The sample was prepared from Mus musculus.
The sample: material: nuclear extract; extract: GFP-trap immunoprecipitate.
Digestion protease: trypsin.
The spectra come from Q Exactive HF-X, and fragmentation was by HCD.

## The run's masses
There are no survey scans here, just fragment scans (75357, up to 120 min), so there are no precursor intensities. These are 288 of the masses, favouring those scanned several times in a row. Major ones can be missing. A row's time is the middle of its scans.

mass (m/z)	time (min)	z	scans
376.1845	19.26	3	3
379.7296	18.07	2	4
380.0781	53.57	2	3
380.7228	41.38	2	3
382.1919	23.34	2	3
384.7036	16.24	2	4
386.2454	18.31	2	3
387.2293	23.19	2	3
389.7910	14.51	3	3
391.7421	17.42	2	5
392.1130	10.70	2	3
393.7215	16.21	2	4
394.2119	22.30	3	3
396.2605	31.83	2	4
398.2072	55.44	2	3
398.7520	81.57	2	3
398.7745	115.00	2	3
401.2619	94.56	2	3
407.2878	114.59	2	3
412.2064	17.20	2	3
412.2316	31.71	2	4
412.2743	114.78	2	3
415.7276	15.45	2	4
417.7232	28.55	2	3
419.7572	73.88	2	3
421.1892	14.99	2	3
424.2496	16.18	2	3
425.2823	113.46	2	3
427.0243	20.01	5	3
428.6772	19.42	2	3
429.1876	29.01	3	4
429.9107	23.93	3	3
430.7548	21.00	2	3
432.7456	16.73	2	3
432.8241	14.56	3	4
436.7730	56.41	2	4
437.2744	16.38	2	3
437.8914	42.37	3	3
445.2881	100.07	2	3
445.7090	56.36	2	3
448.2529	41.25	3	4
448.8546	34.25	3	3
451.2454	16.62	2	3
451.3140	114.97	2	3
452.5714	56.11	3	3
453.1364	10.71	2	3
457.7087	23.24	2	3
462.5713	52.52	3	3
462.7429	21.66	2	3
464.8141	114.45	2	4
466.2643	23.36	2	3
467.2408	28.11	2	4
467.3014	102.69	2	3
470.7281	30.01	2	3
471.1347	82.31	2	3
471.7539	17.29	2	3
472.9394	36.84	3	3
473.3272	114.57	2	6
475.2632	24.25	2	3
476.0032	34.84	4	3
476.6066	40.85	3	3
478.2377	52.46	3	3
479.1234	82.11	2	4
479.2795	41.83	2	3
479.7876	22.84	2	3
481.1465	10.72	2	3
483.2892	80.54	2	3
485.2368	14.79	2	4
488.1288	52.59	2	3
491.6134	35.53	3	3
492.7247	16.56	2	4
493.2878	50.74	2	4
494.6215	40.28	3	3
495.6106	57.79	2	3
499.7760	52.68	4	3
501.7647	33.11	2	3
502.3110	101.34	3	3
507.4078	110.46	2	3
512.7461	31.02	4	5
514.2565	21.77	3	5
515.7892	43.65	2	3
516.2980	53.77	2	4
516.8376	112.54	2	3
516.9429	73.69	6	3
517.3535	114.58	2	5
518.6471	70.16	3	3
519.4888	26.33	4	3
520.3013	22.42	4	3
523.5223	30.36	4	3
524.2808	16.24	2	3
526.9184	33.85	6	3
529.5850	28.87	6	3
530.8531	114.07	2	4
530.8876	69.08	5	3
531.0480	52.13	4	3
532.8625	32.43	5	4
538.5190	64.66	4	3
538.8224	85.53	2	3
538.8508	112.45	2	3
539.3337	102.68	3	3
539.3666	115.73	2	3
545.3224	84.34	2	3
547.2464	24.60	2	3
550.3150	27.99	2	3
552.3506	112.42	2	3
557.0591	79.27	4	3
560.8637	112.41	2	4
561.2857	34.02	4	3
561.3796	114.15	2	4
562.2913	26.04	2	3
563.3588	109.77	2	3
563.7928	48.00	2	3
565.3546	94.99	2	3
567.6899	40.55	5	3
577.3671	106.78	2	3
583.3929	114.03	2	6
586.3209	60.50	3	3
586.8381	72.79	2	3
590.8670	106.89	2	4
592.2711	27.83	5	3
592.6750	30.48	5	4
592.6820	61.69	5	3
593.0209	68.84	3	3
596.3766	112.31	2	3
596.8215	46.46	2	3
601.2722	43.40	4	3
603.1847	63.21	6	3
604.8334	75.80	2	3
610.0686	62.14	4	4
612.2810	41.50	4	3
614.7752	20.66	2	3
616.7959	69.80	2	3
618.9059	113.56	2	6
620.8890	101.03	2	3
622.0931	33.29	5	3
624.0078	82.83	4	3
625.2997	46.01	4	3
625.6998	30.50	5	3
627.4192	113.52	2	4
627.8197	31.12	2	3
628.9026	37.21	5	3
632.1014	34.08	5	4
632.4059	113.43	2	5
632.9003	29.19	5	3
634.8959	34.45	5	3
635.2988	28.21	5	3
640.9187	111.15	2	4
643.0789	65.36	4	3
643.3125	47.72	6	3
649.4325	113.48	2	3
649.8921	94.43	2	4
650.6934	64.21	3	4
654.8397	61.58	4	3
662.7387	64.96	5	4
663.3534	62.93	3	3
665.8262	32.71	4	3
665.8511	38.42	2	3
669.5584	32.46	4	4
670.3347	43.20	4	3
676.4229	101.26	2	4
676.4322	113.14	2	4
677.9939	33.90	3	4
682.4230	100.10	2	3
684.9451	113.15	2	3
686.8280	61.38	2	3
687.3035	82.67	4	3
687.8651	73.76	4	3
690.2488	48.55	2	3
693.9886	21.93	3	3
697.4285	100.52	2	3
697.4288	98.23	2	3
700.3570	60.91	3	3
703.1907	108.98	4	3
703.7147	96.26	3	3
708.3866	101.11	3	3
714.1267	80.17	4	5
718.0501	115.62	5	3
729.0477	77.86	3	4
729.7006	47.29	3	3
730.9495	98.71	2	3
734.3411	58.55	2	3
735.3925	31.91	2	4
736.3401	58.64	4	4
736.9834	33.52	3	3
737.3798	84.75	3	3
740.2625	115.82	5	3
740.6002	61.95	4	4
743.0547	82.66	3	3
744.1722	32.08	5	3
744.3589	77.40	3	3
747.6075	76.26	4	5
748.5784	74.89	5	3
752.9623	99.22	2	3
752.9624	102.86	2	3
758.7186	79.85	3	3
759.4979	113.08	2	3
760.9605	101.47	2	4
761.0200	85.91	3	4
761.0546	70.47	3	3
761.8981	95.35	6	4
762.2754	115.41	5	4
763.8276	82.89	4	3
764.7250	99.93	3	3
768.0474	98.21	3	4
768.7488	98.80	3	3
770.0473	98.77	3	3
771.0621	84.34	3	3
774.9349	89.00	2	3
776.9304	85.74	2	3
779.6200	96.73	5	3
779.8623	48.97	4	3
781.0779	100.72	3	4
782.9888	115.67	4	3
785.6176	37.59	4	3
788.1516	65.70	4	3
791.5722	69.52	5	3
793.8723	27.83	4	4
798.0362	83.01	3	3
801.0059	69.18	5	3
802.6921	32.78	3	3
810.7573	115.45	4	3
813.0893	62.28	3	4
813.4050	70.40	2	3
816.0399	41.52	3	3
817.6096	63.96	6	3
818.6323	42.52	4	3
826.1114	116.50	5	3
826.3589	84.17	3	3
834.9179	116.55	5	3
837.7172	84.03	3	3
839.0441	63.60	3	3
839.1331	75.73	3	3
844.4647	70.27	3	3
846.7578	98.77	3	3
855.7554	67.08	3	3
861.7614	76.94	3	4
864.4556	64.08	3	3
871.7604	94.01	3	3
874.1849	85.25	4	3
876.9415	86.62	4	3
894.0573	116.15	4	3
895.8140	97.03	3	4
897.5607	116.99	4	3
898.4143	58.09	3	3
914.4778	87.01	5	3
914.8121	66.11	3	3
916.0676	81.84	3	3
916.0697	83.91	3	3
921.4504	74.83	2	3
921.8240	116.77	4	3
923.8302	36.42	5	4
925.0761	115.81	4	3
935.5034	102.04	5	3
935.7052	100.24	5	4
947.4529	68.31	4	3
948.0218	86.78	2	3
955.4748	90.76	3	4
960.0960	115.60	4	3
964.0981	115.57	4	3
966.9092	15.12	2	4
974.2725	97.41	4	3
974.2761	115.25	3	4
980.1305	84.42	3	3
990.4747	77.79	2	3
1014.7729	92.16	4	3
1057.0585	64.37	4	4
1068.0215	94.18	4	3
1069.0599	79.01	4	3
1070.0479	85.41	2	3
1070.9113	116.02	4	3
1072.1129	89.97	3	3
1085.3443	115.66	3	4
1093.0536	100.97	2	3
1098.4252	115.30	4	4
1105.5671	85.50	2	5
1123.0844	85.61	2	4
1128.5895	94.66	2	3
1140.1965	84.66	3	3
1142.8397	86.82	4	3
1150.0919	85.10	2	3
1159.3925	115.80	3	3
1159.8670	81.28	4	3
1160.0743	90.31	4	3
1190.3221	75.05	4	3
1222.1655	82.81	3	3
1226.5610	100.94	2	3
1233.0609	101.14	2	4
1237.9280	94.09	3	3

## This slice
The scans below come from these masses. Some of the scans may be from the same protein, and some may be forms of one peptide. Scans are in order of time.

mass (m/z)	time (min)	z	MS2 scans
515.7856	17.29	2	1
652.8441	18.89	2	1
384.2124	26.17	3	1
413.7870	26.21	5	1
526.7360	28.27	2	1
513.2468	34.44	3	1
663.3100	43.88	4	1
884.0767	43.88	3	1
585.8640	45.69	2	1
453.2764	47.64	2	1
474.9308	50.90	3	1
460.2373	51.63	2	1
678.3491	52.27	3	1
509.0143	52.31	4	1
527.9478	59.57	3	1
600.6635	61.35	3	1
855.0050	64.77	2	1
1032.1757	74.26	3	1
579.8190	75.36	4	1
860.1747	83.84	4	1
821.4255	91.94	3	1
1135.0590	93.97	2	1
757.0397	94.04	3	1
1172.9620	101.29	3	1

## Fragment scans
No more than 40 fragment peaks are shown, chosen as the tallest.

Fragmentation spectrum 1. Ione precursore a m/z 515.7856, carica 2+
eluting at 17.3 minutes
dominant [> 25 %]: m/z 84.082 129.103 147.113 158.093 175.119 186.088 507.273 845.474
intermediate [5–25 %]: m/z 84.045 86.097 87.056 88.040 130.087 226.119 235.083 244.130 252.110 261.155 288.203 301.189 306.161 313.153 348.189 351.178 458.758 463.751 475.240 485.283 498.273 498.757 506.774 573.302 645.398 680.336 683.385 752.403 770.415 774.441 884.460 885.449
Marked peaks:
mz,ion
147.113,y1
261.155,y2
348.189,y3
485.283,b4
683.385,b6
770.415,b7
884.460,b8
129.103,y1-H2O
130.087,y1-NH3
244.130,y2-NH3
752.403,b7-H2O
507.273,precursor-NH3 2+
84.045,imm(Q-NH3)
84.082,imm(K-NH3)
86.097,imm(L/I)
87.056,imm(N)
Call: QRLSPTSNK
Match confidence: 98%
Source protein: Tight junction protein 2 (Tjp2, Q9Z0U1)

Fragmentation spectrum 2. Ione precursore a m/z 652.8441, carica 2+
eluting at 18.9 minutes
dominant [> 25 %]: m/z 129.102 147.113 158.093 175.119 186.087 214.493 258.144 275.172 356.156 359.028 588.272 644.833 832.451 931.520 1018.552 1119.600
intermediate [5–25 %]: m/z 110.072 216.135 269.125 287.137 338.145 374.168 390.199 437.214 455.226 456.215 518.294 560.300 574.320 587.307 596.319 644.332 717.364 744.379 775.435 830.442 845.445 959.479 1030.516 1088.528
Marked peaks:
mz,ion
147.113,y1
275.172,y2
390.199,y3
518.294,y4
775.435,y7
832.451,y8
931.520,y9
1018.552,y10
1119.600,y11
560.300,y11 2+
186.087,b2
287.137,b3
374.168,b4
1030.516,b11
129.102,y1-H2O
258.144,y2-NH3
587.307,y12-NH3 2+
269.125,b3-H2O
356.156,b4-H2O
455.226,b5-H2O
158.093,a2
644.332,precursor-NH3 2+
644.833,precursor-NH3 2+ iso1
Call: NATSVGGTVKDQK
Match confidence: 99%
Source protein: Protein NPAT (Npat, Q8BMA5)

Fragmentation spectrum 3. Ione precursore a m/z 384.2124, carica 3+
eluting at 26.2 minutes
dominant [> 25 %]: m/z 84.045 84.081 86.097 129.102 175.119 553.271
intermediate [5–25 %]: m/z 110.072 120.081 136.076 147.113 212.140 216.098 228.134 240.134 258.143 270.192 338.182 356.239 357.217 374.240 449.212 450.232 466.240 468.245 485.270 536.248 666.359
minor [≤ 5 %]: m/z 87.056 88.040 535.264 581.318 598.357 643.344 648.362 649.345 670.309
Marked peaks:
mz,ion
175.119,y1
338.182,y2
466.240,y3
553.271,y4
666.359,y5
258.143,b2
357.217,b3
485.270,b4
598.357,b5
449.212,y3-NH3
535.264,y4-H2O
536.248,y4-NH3
240.134,b2-H2O
468.245,b4-NH3
216.098,SQ internal
228.134,VQ internal
84.045,imm(E-H2O)
84.081,imm(K-NH3)
86.097,imm(L/I)
136.076,imm(Y)
Call: KEVQISQYR
Match confidence: 99%
Source protein: REST corepressor 2 (Rcor2, Q8C796)

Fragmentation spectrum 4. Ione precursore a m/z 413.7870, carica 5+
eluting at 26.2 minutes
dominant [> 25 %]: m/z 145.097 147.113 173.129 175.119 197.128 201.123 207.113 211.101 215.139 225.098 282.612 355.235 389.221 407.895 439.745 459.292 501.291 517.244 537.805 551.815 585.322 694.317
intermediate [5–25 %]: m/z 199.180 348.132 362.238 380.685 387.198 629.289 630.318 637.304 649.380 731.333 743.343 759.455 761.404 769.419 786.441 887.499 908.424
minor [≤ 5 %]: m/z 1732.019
Marked peaks:
mz,ion
175.119,y1
380.685,y6 2+
517.244,y8 2+
629.289,y10 2+
225.098,b2
282.612,b5 2+
348.132,b6 2+
743.343,y6-NH3
Call: HSSHDMLSHSWEGNRER
Match confidence: 90%
Source protein: Tight junction protein 2 (Tjp2, Q9Z0U1)

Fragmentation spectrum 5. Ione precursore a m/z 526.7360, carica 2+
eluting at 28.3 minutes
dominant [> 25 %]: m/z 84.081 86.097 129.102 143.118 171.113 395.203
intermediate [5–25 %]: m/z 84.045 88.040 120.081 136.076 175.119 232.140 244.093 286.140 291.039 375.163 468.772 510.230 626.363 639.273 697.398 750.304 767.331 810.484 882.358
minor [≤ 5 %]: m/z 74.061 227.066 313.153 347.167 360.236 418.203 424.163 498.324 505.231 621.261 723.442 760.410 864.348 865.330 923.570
Marked peaks:
mz,ion
175.119,y1
232.140,y2
395.203,y3
510.230,y4
639.273,y5
767.331,y6
882.358,y7
171.113,b2
286.140,b3
621.261,y5-H2O
750.304,y6-NH3
375.163,y6-H2O 2+
864.348,y7-H2O
865.330,y7-NH3
143.118,a2
244.093,DQ internal
84.045,imm(E-H2O)
86.097,imm(L/I)
88.040,imm(D)
136.076,imm(Y)
Call: GLDQEDYGR
Match confidence: 99%
Source protein: Tight junction protein 2 (Tjp2, Q9Z0U1)

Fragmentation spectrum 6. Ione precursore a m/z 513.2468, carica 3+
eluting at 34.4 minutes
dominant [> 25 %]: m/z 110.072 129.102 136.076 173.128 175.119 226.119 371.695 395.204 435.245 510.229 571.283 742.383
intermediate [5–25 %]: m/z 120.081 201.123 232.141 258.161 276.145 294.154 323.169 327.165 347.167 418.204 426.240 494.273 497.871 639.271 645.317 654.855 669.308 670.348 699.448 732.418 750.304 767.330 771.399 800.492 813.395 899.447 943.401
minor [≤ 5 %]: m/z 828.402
Against scan 5, this peptide measures about 485.26 Da heavier. Recurring here: scan 5's y1, y2, y3, y4, y5 and y6. Moved by the same mass: scan 5's b3 to 771.399 (b7 here).
Marked peaks:
mz,ion
175.119,y1
232.141,y2
395.204,y3
510.229,y4
639.271,y5
767.330,y6
669.308,y11 2+
201.123,b2
771.399,b7
750.304,y6-NH3
173.128,a2
136.076,imm(Y)
Call: SLERGLDQEDYGR
Match confidence: 99%
Source protein: Tight junction protein 2 (Tjp2, Q9Z0U1)

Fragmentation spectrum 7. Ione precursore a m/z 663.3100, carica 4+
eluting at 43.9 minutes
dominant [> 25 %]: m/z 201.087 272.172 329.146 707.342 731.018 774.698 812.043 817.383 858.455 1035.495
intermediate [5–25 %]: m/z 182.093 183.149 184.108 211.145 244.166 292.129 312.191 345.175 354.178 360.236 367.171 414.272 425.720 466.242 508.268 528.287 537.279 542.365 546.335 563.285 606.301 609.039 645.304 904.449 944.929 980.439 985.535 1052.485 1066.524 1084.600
Marked peaks:
mz,ion
508.268,y3
425.720,y6 2+
645.304,y16 3+
707.342,y18 3+
731.018,y19 3+
774.698,y20 3+
817.383,y21 3+
201.087,b2
329.146,b3
Call: AEQMASVQNAQRENAGDRADFWR
Match confidence: 90%
Source protein: Tight junction protein 2 (Tjp2, Q9Z0U1)

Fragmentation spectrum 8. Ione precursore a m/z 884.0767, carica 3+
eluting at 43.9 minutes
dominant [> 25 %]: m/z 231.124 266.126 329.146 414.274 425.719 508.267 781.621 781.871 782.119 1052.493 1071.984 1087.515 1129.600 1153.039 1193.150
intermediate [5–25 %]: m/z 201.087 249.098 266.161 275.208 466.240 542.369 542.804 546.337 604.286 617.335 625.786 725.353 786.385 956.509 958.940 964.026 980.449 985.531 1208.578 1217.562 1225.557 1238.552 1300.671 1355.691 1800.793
The same neutral mass as scan 7, in a different charge state and at about the same time. Recurring here: that scan's b2, b3, y3 and y6 2+.
Marked peaks:
mz,ion
508.267,y3
425.719,y6 2+
604.286,y10 2+
201.087,b2
329.146,b3
1800.793,b17
1071.984,b20 2+
1238.552,b22 2+
958.940,y16-NH3 2+
1087.515,y19-NH3 2+
1153.039,y20-NH3 2+
Call: AEQMASVQNAQRENAGDRADFWR
Match confidence: 90%
Source protein: Tight junction protein 2 (Tjp2, Q9Z0U1)

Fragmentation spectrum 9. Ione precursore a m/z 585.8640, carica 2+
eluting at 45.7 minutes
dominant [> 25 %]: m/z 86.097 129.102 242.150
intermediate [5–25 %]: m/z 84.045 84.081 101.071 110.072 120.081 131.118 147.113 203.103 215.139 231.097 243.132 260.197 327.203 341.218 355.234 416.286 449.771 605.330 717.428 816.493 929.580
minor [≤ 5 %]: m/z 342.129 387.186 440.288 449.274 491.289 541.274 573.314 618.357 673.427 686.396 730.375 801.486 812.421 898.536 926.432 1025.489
Marked peaks:
mz,ion
147.113,y1
618.357,y5
717.428,y6
816.493,y7
929.580,y8
242.150,b2
355.234,b3
129.102,y1-H2O
341.218,QLV internal
440.288,QLVV internal
84.045,imm(Q-NH3)
84.081,imm(K-NH3)
86.097,imm(L/I)
101.071,imm(Q)
Call: LQLVVLRDSK
Match confidence: 99%
Source protein: Tight junction protein 2 (Tjp2, Q9Z0U1)

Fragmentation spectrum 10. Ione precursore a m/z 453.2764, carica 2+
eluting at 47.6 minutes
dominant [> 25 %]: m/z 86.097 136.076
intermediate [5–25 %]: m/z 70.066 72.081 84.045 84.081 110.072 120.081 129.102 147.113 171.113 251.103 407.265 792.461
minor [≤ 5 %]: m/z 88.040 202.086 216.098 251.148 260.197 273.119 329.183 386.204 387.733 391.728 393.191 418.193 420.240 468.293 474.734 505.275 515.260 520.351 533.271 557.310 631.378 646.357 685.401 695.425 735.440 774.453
Marked peaks:
mz,ion
147.113,y1
260.197,y2
407.265,y3
520.351,y4
735.440,y6
792.461,y7
171.113,b2
386.204,b4
646.357,b6
129.102,y1-H2O
631.378,y5-NH3
774.453,y7-H2O
387.733,y7-H2O 2+
216.098,SQ internal
273.119,GSQ internal
329.183,SQI internal
84.045,imm(Q-NH3)
84.081,imm(K-NH3)
86.097,imm(L/I)
120.081,imm(F)
Call: LGSQIFIK
Match confidence: 99%
Source protein: Tight junction protein 2 (Tjp2, Q9Z0U1) (or a close relative)

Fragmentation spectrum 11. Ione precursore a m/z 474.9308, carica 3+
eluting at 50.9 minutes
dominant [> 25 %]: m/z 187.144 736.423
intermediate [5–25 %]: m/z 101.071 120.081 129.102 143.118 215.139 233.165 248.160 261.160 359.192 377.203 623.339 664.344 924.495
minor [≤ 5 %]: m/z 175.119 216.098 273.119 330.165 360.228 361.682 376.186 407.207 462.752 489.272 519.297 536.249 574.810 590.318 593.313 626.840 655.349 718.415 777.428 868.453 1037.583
Relative to scan 10, the neutral mass is about 517.23 Da heavier. Shifted by that mass: that scan's y1 to 664.344 (y5 here), y2 to 777.428 (y6 here), y3 to 924.495 (y7 here), y4 to 1037.583 (y8 here).
Marked peaks:
mz,ion
175.119,y1
407.207,y3
536.249,y4
664.344,y5
777.428,y6
924.495,y7
462.752,y7 2+
1037.583,y8
519.297,y8 2+
626.840,y10 2+
655.349,y11 2+
574.810,y9-NH3 2+
143.118,a2
101.071,imm(Q)
120.081,imm(F)
Call: LGSQIFIKEMTR
Match confidence: 99%
Source protein: Tight junction protein 2 (Tjp2, Q9Z0U1)

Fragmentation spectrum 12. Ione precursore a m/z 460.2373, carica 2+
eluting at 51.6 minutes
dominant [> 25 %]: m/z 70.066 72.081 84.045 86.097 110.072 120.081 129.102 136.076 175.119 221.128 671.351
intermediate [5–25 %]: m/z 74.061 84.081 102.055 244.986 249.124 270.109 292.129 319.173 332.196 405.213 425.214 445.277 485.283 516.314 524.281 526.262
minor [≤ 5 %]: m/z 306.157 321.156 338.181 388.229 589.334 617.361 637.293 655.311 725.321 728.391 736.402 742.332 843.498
Marked peaks:
mz,ion
175.119,y1
338.181,y2
425.214,y3
524.281,y4
671.351,y5
249.124,b2
321.156,y2-NH3
74.061,a1
221.128,a2
72.081,imm(V)
120.081,imm(F)
136.076,imm(Y)
Call: TFFVSYR
Match confidence: 99%
Source protein: REST corepressor 2 (Rcor2, Q8C796)

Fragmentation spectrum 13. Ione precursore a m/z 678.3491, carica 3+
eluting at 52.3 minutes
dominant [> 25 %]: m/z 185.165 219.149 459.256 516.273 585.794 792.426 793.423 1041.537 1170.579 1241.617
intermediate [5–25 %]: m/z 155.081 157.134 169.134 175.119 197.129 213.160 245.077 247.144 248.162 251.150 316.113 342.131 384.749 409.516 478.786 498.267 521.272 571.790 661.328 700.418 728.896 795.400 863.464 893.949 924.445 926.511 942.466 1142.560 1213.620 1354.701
Marked peaks:
mz,ion
248.162,y2
459.256,y4
516.273,y5
792.426,y7
863.464,y8
893.949,y16 2+
247.144,b2
700.418,b6
926.511,b8
1041.537,b9
521.272,b9 2+
1170.579,b10
585.794,b10 2+
1241.617,b11
1354.701,b12
498.267,y5-H2O
661.328,y6-H2O
219.149,a2
1213.620,a11
155.081,GP internal
245.077,ED internal
316.113,DEA internal
342.131,PED internal
Call: VFLRPSPEDEAIYGPNTK
Match confidence: 99%
Source protein: Tight junction protein 2 (Tjp2, Q9Z0U1)

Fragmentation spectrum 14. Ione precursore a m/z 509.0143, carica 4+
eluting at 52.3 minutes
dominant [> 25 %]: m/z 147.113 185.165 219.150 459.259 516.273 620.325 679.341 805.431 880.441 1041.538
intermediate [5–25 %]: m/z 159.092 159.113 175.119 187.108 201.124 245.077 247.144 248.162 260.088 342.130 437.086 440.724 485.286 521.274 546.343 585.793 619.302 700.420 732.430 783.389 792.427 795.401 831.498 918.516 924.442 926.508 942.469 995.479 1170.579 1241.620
Same neutral mass as scan 13, in a different charge state and at about the same time. The peaks in common include that scan's b9 2+, b10, b10 2+, b11, y2, y4, y5 and y7.
Marked peaks:
mz,ion
147.113,y1
248.162,y2
459.259,y4
516.273,y5
679.341,y6
792.427,y7
247.144,b2
700.420,b6
926.508,b8
1041.538,b9
521.274,b9 2+
1170.579,b10
585.793,b10 2+
1241.620,b11
219.150,a2
245.077,ED internal
342.130,PED internal
Call: VFLRPSPEDEAIYGPNTK
Match confidence: 99%
Source protein: Tight junction protein 2 (Tjp2, Q9Z0U1)
Likely interfering peptide: DGSLASNPYSGDLTK/3 at m/z 508.91, with b3 260.088, y6 620.325, y7 783.389, y8 880.441

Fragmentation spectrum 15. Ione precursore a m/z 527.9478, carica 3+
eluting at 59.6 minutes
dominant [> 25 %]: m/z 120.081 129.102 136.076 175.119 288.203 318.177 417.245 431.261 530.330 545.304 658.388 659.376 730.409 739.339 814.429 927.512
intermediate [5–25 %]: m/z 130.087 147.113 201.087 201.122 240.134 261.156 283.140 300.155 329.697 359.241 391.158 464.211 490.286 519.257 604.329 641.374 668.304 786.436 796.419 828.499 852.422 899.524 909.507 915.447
Marked peaks:
mz,ion
147.113,y1
261.156,y2
318.177,y3
431.261,y4
530.330,y5
659.376,y6
730.409,y7
464.211,b4
668.304,b6
739.339,b7
852.422,b8
129.102,y1-H2O
130.087,y1-NH3
300.155,AEV internal
391.158,DFGA internal
120.081,imm(F)
136.076,imm(Y)
Call: YGKDFGAIAEVIGNK
Match confidence: 99%
Source protein: REST corepressor 2 (Rcor2, Q8C796)

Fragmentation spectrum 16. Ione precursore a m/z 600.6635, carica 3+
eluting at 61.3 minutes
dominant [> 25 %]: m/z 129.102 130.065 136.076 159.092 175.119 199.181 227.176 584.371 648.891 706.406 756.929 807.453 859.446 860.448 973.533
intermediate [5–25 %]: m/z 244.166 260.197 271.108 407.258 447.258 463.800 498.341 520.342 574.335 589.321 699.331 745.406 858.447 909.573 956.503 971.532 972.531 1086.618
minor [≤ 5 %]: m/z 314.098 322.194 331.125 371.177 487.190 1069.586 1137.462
Marked peaks:
mz,ion
175.119,y1
407.258,y7 2+
463.800,y8 2+
520.342,y9 2+
584.371,y10 2+
648.891,y11 2+
706.406,y12 2+
756.929,y13 2+
807.453,y14 2+
909.573,y8-NH3
199.181,LL-CO internal
227.176,LL internal
159.092,imm(W)
Call: WTTDEQLLAVQAIRR
Match confidence: 99%
Source protein: REST corepressor 2 (Rcor2, Q8C796)

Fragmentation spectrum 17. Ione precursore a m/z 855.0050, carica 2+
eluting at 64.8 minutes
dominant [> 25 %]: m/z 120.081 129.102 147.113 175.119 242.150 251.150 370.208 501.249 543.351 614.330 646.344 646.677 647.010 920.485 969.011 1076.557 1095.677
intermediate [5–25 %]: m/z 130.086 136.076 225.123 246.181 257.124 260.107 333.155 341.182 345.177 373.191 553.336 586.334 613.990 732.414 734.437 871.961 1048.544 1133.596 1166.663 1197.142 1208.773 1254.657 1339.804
Marked peaks:
mz,ion
147.113,y1
246.181,y2
543.351,y5
1095.677,y10
1208.773,y11
1339.804,y12
734.437,y13 2+
242.150,b2
370.208,b3
501.249,b4
614.330,b5
1166.663,b10
732.414,b13 2+
129.102,y1-H2O
130.086,y1-NH3
225.123,b2-NH3
586.334,a5
341.182,PDK internal
373.191,QML internal
553.336,PDKVI internal
Call: IQQMLPDKVIPSLVK
Match confidence: 99%
Source protein: REST corepressor 2 (Rcor2, Q8C796)

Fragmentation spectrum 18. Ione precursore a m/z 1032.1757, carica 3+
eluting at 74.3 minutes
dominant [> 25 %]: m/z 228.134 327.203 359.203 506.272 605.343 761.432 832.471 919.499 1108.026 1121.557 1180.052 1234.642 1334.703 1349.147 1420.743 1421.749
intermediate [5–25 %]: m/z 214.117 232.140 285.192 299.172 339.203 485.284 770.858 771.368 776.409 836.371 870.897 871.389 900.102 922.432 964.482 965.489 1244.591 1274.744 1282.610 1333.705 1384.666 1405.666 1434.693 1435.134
Marked peaks:
mz,ion
232.140,y2
964.482,y8
1108.026,y19 2+
1180.052,y21 2+
1349.147,y24 2+
1384.666,y25 2+
228.134,b2
327.203,b3
299.172,QVA internal
339.203,PLQ internal
965.489,y8 iso1
Call: VQVAPLQGSPPLSHDDRGFEVIEEFDGR
Match confidence: 90%
Source protein: Tight junction protein 2 (Tjp2, Q9Z0U1)

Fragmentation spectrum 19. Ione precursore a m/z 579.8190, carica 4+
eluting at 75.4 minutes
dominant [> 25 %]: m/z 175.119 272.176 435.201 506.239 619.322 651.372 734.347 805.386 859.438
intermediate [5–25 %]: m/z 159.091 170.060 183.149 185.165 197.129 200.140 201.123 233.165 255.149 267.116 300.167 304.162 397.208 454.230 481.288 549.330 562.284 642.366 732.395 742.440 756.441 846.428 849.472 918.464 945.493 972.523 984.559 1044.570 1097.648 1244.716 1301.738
Marked peaks:
mz,ion
175.119,y1
304.162,y2
435.201,y3
506.239,y4
619.322,y5
734.347,y6
805.386,y7
918.464,y8
984.559,b9
1097.648,b10
549.330,b10 2+
1244.716,b11
1301.738,b12
651.372,b12 2+
756.441,b14 2+
849.472,b16 2+
642.366,b12-H2O 2+
197.129,PV internal
397.208,PIAD internal
Call: EAGFKRPVVLFGPIADIAMER
Match confidence: 99%
Source protein: Tight junction protein 2 (Tjp2, Q9Z0U1)

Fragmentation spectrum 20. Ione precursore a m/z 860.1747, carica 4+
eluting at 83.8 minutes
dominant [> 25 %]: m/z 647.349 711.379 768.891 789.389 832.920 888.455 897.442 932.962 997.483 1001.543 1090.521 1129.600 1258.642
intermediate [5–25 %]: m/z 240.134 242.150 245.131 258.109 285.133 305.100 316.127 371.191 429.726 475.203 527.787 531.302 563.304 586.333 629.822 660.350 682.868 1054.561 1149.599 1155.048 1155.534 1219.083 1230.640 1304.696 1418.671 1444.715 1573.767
Marked peaks:
mz,ion
429.726,y7 2+
1054.561,y9
527.787,y9 2+
563.304,y10 2+
647.349,y12 2+
682.868,y13 2+
711.379,y14 2+
768.891,y15 2+
832.920,y16 2+
897.442,y17 2+
932.962,y18 2+
997.483,y19 2+
1090.521,y20 2+
1155.048,y21 2+
1219.083,y22 2+
531.302,b4
660.350,b5
789.389,b6
888.455,b7
1001.543,b8
1129.600,b9
1258.642,b10
629.822,b10 2+
1444.715,b11
1573.767,b12
1230.640,a10
240.134,APA internal
242.150,LQ internal
258.109,QE internal
316.127,EW internal
371.191,LQE internal
Call: RFNLEEVLQEWEAEQDGAPAAPVPTEEARR
Match confidence: 99%
Source protein: REST corepressor 2 (Rcor2, Q8C796)

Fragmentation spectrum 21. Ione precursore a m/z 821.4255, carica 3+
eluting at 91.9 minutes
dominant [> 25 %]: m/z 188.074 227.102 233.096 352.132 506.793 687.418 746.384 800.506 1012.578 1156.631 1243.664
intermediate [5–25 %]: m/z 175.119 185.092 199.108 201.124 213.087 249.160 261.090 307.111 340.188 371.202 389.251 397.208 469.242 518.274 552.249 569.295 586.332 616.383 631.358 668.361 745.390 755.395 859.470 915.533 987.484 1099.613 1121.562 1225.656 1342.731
Marked peaks:
mz,ion
175.119,y1
389.251,y3
616.383,y5
687.418,y6
800.506,y7
915.533,y8
1012.578,y9
506.793,y9 2+
1099.613,y10
1156.631,y11
1243.664,y12
1342.731,y13
352.132,b3
552.249,b5
1225.656,y12-H2O
185.092,SP internal
199.108,PE-CO internal
201.124,LS internal
213.087,PD internal
227.102,PE internal
397.208,PEGL internal
569.295,PEGLTA internal
Call: GMYLSPEGLTAVSGSPDLANLTLR
Match confidence: 99%
Source protein: REST corepressor 2 (Rcor2, Q8C796)

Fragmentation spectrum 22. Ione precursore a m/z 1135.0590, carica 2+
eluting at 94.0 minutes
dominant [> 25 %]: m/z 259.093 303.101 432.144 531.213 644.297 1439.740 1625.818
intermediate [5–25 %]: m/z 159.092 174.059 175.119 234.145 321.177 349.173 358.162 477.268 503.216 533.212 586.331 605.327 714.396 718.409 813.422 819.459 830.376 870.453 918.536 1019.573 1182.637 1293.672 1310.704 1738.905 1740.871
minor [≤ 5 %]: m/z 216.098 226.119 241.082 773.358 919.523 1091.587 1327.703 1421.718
Marked peaks:
mz,ion
234.145,y2
349.173,y3
477.268,y4
605.327,y5
718.409,y6
819.459,y7
918.536,y8
1019.573,y9
1182.637,y10
1310.704,y11
1439.740,y12
1625.818,y13
1738.905,y14
174.059,b1
303.101,b2
432.144,b3
531.213,b4
644.297,b5
830.376,b6
1293.672,y11-NH3
1421.718,y12-H2O
503.216,a4
241.082,EE-H2O internal
259.093,EE internal
358.162,EEV internal
159.092,imm(W)
Call: (+42.01)-MEEVIWEQYTVTLQKDSK
Match confidence: 99%
Source protein: Tight junction protein 2 (Tjp2, Q9Z0U1)

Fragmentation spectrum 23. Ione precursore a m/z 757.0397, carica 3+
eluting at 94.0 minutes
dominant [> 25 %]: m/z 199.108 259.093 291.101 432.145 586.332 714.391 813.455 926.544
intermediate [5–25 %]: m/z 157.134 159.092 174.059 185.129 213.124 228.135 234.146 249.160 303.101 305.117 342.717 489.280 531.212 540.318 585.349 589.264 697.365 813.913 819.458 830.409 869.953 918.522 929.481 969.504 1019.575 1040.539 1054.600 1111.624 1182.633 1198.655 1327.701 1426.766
Same neutral mass as scan 22, at another charge and at about the same time. Recurring here: that scan's b2, b3, b4, y2, y7, y8, y9 and y10.
Marked peaks:
mz,ion
234.146,y2
819.458,y7
918.522,y8
1019.575,y9
1182.633,y10
869.953,y14 2+
174.059,b1
303.101,b2
432.145,b3
531.212,b4
159.092,imm(W)
Call: (+42.01)-MEEVIWEQYTVTLQKDSK
Match confidence: 99%
Source protein: Tight junction protein 2 (Tjp2, Q9Z0U1)

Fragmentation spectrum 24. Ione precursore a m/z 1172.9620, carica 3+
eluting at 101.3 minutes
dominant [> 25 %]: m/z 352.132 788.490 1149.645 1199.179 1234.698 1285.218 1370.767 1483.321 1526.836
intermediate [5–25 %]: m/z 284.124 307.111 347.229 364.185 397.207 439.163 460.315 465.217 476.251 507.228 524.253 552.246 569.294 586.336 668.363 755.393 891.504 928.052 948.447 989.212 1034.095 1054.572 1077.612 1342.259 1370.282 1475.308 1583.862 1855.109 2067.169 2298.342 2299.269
Compared with scan 21, the neutral mass is about 1054.61 Da heavier. Recurring here: scan 21's b3 and b5. Shifted by that mass, divided by the ion's charge: that scan's y7 to 1855.109 (y17 here), y9 to 2067.169 (y19 here), y9 2+ to 1034.095 (y19 2+ here).
Marked peaks:
mz,ion
347.229,y3
460.315,y4
788.490,y7
1855.109,y17
928.052,y17 2+
2067.169,y19
1034.095,y19 2+
1077.612,y20 2+
1149.645,y22 2+
1199.179,y23 2+
1234.698,y24 2+
1285.218,y25 2+
1370.282,y27 2+
1483.321,y29 2+
1526.836,y30 2+
352.132,b3
465.217,b4
552.246,b5
948.447,b9
524.253,a5
284.124,PEG internal
364.185,YLS internal
397.207,PEGL internal
569.294,PEGLTA internal
Call: GMYLSPEGLTAVSGSPDLANLTLRGLDSQLISLK
Match confidence: 90%
Source protein: REST corepressor 2 (Rcor2, Q8C796)

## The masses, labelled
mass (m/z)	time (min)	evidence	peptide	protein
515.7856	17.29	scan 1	QRLSPTSNK	Tjp2
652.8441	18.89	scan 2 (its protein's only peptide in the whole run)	NATSVGGTVKDQK	Npat (rests on one peptide)
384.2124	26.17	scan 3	KEVQISQYR	Rcor2
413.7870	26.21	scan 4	HSSHDMLSHSWEGNRER	Tjp2
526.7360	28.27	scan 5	GLDQEDYGR	Tjp2
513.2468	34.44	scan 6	SLERGLDQEDYGR	Tjp2
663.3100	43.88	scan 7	AEQMASVQNAQRENAGDRADFWR	Tjp2
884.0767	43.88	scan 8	AEQMASVQNAQRENAGDRADFWR	Tjp2
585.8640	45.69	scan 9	LQLVVLRDSK	Tjp2
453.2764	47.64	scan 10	LGSQIFIK	Tjp2 (or a close relative)
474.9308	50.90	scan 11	LGSQIFIKEMTR	Tjp2
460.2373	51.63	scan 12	TFFVSYR	Rcor2
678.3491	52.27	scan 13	VFLRPSPEDEAIYGPNTK	Tjp2
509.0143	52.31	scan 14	VFLRPSPEDEAIYGPNTK	Tjp2
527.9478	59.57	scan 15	YGKDFGAIAEVIGNK	Rcor2
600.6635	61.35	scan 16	WTTDEQLLAVQAIRR	Rcor2
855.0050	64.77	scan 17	IQQMLPDKVIPSLVK	Rcor2
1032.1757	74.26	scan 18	VQVAPLQGSPPLSHDDRGFEVIEEFDGR	Tjp2
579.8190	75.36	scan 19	EAGFKRPVVLFGPIADIAMER	Tjp2
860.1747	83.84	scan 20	RFNLEEVLQEWEAEQDGAPAAPVPTEEARR	Rcor2
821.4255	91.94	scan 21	GMYLSPEGLTAVSGSPDLANLTLR	Rcor2
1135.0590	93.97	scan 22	(+42.01)-MEEVIWEQYTVTLQKDSK	Tjp2
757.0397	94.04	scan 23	(+42.01)-MEEVIWEQYTVTLQKDSK	Tjp2
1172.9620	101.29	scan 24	GMYLSPEGLTAVSGSPDLANLTLRGLDSQLISLK	Rcor2

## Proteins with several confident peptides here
- Scans 1, 4, 5, 6, 7, 8, 9, 10, 11, 13, 14, 18, 19, 22 and 23: 12 peptides of Tight junction protein 2 (Tjp2, Q9Z0U1). These scans cover residues 1-18, 99-126, 138-154, 173-185, 303-314, 357-366, 474-491, 645-667, 708-728 and 808-816 of its 1167 residues. 1 of the peptides could also come from a close relative.
- Scans 3, 12, 15, 16, 17, 20, 21 and 24: 8 peptides of REST corepressor 2 (Rcor2, Q8C796). These scans cover residues 157-171, 241-249, 262-295, 332-361, 368-374 and 376-405 of its 523 residues.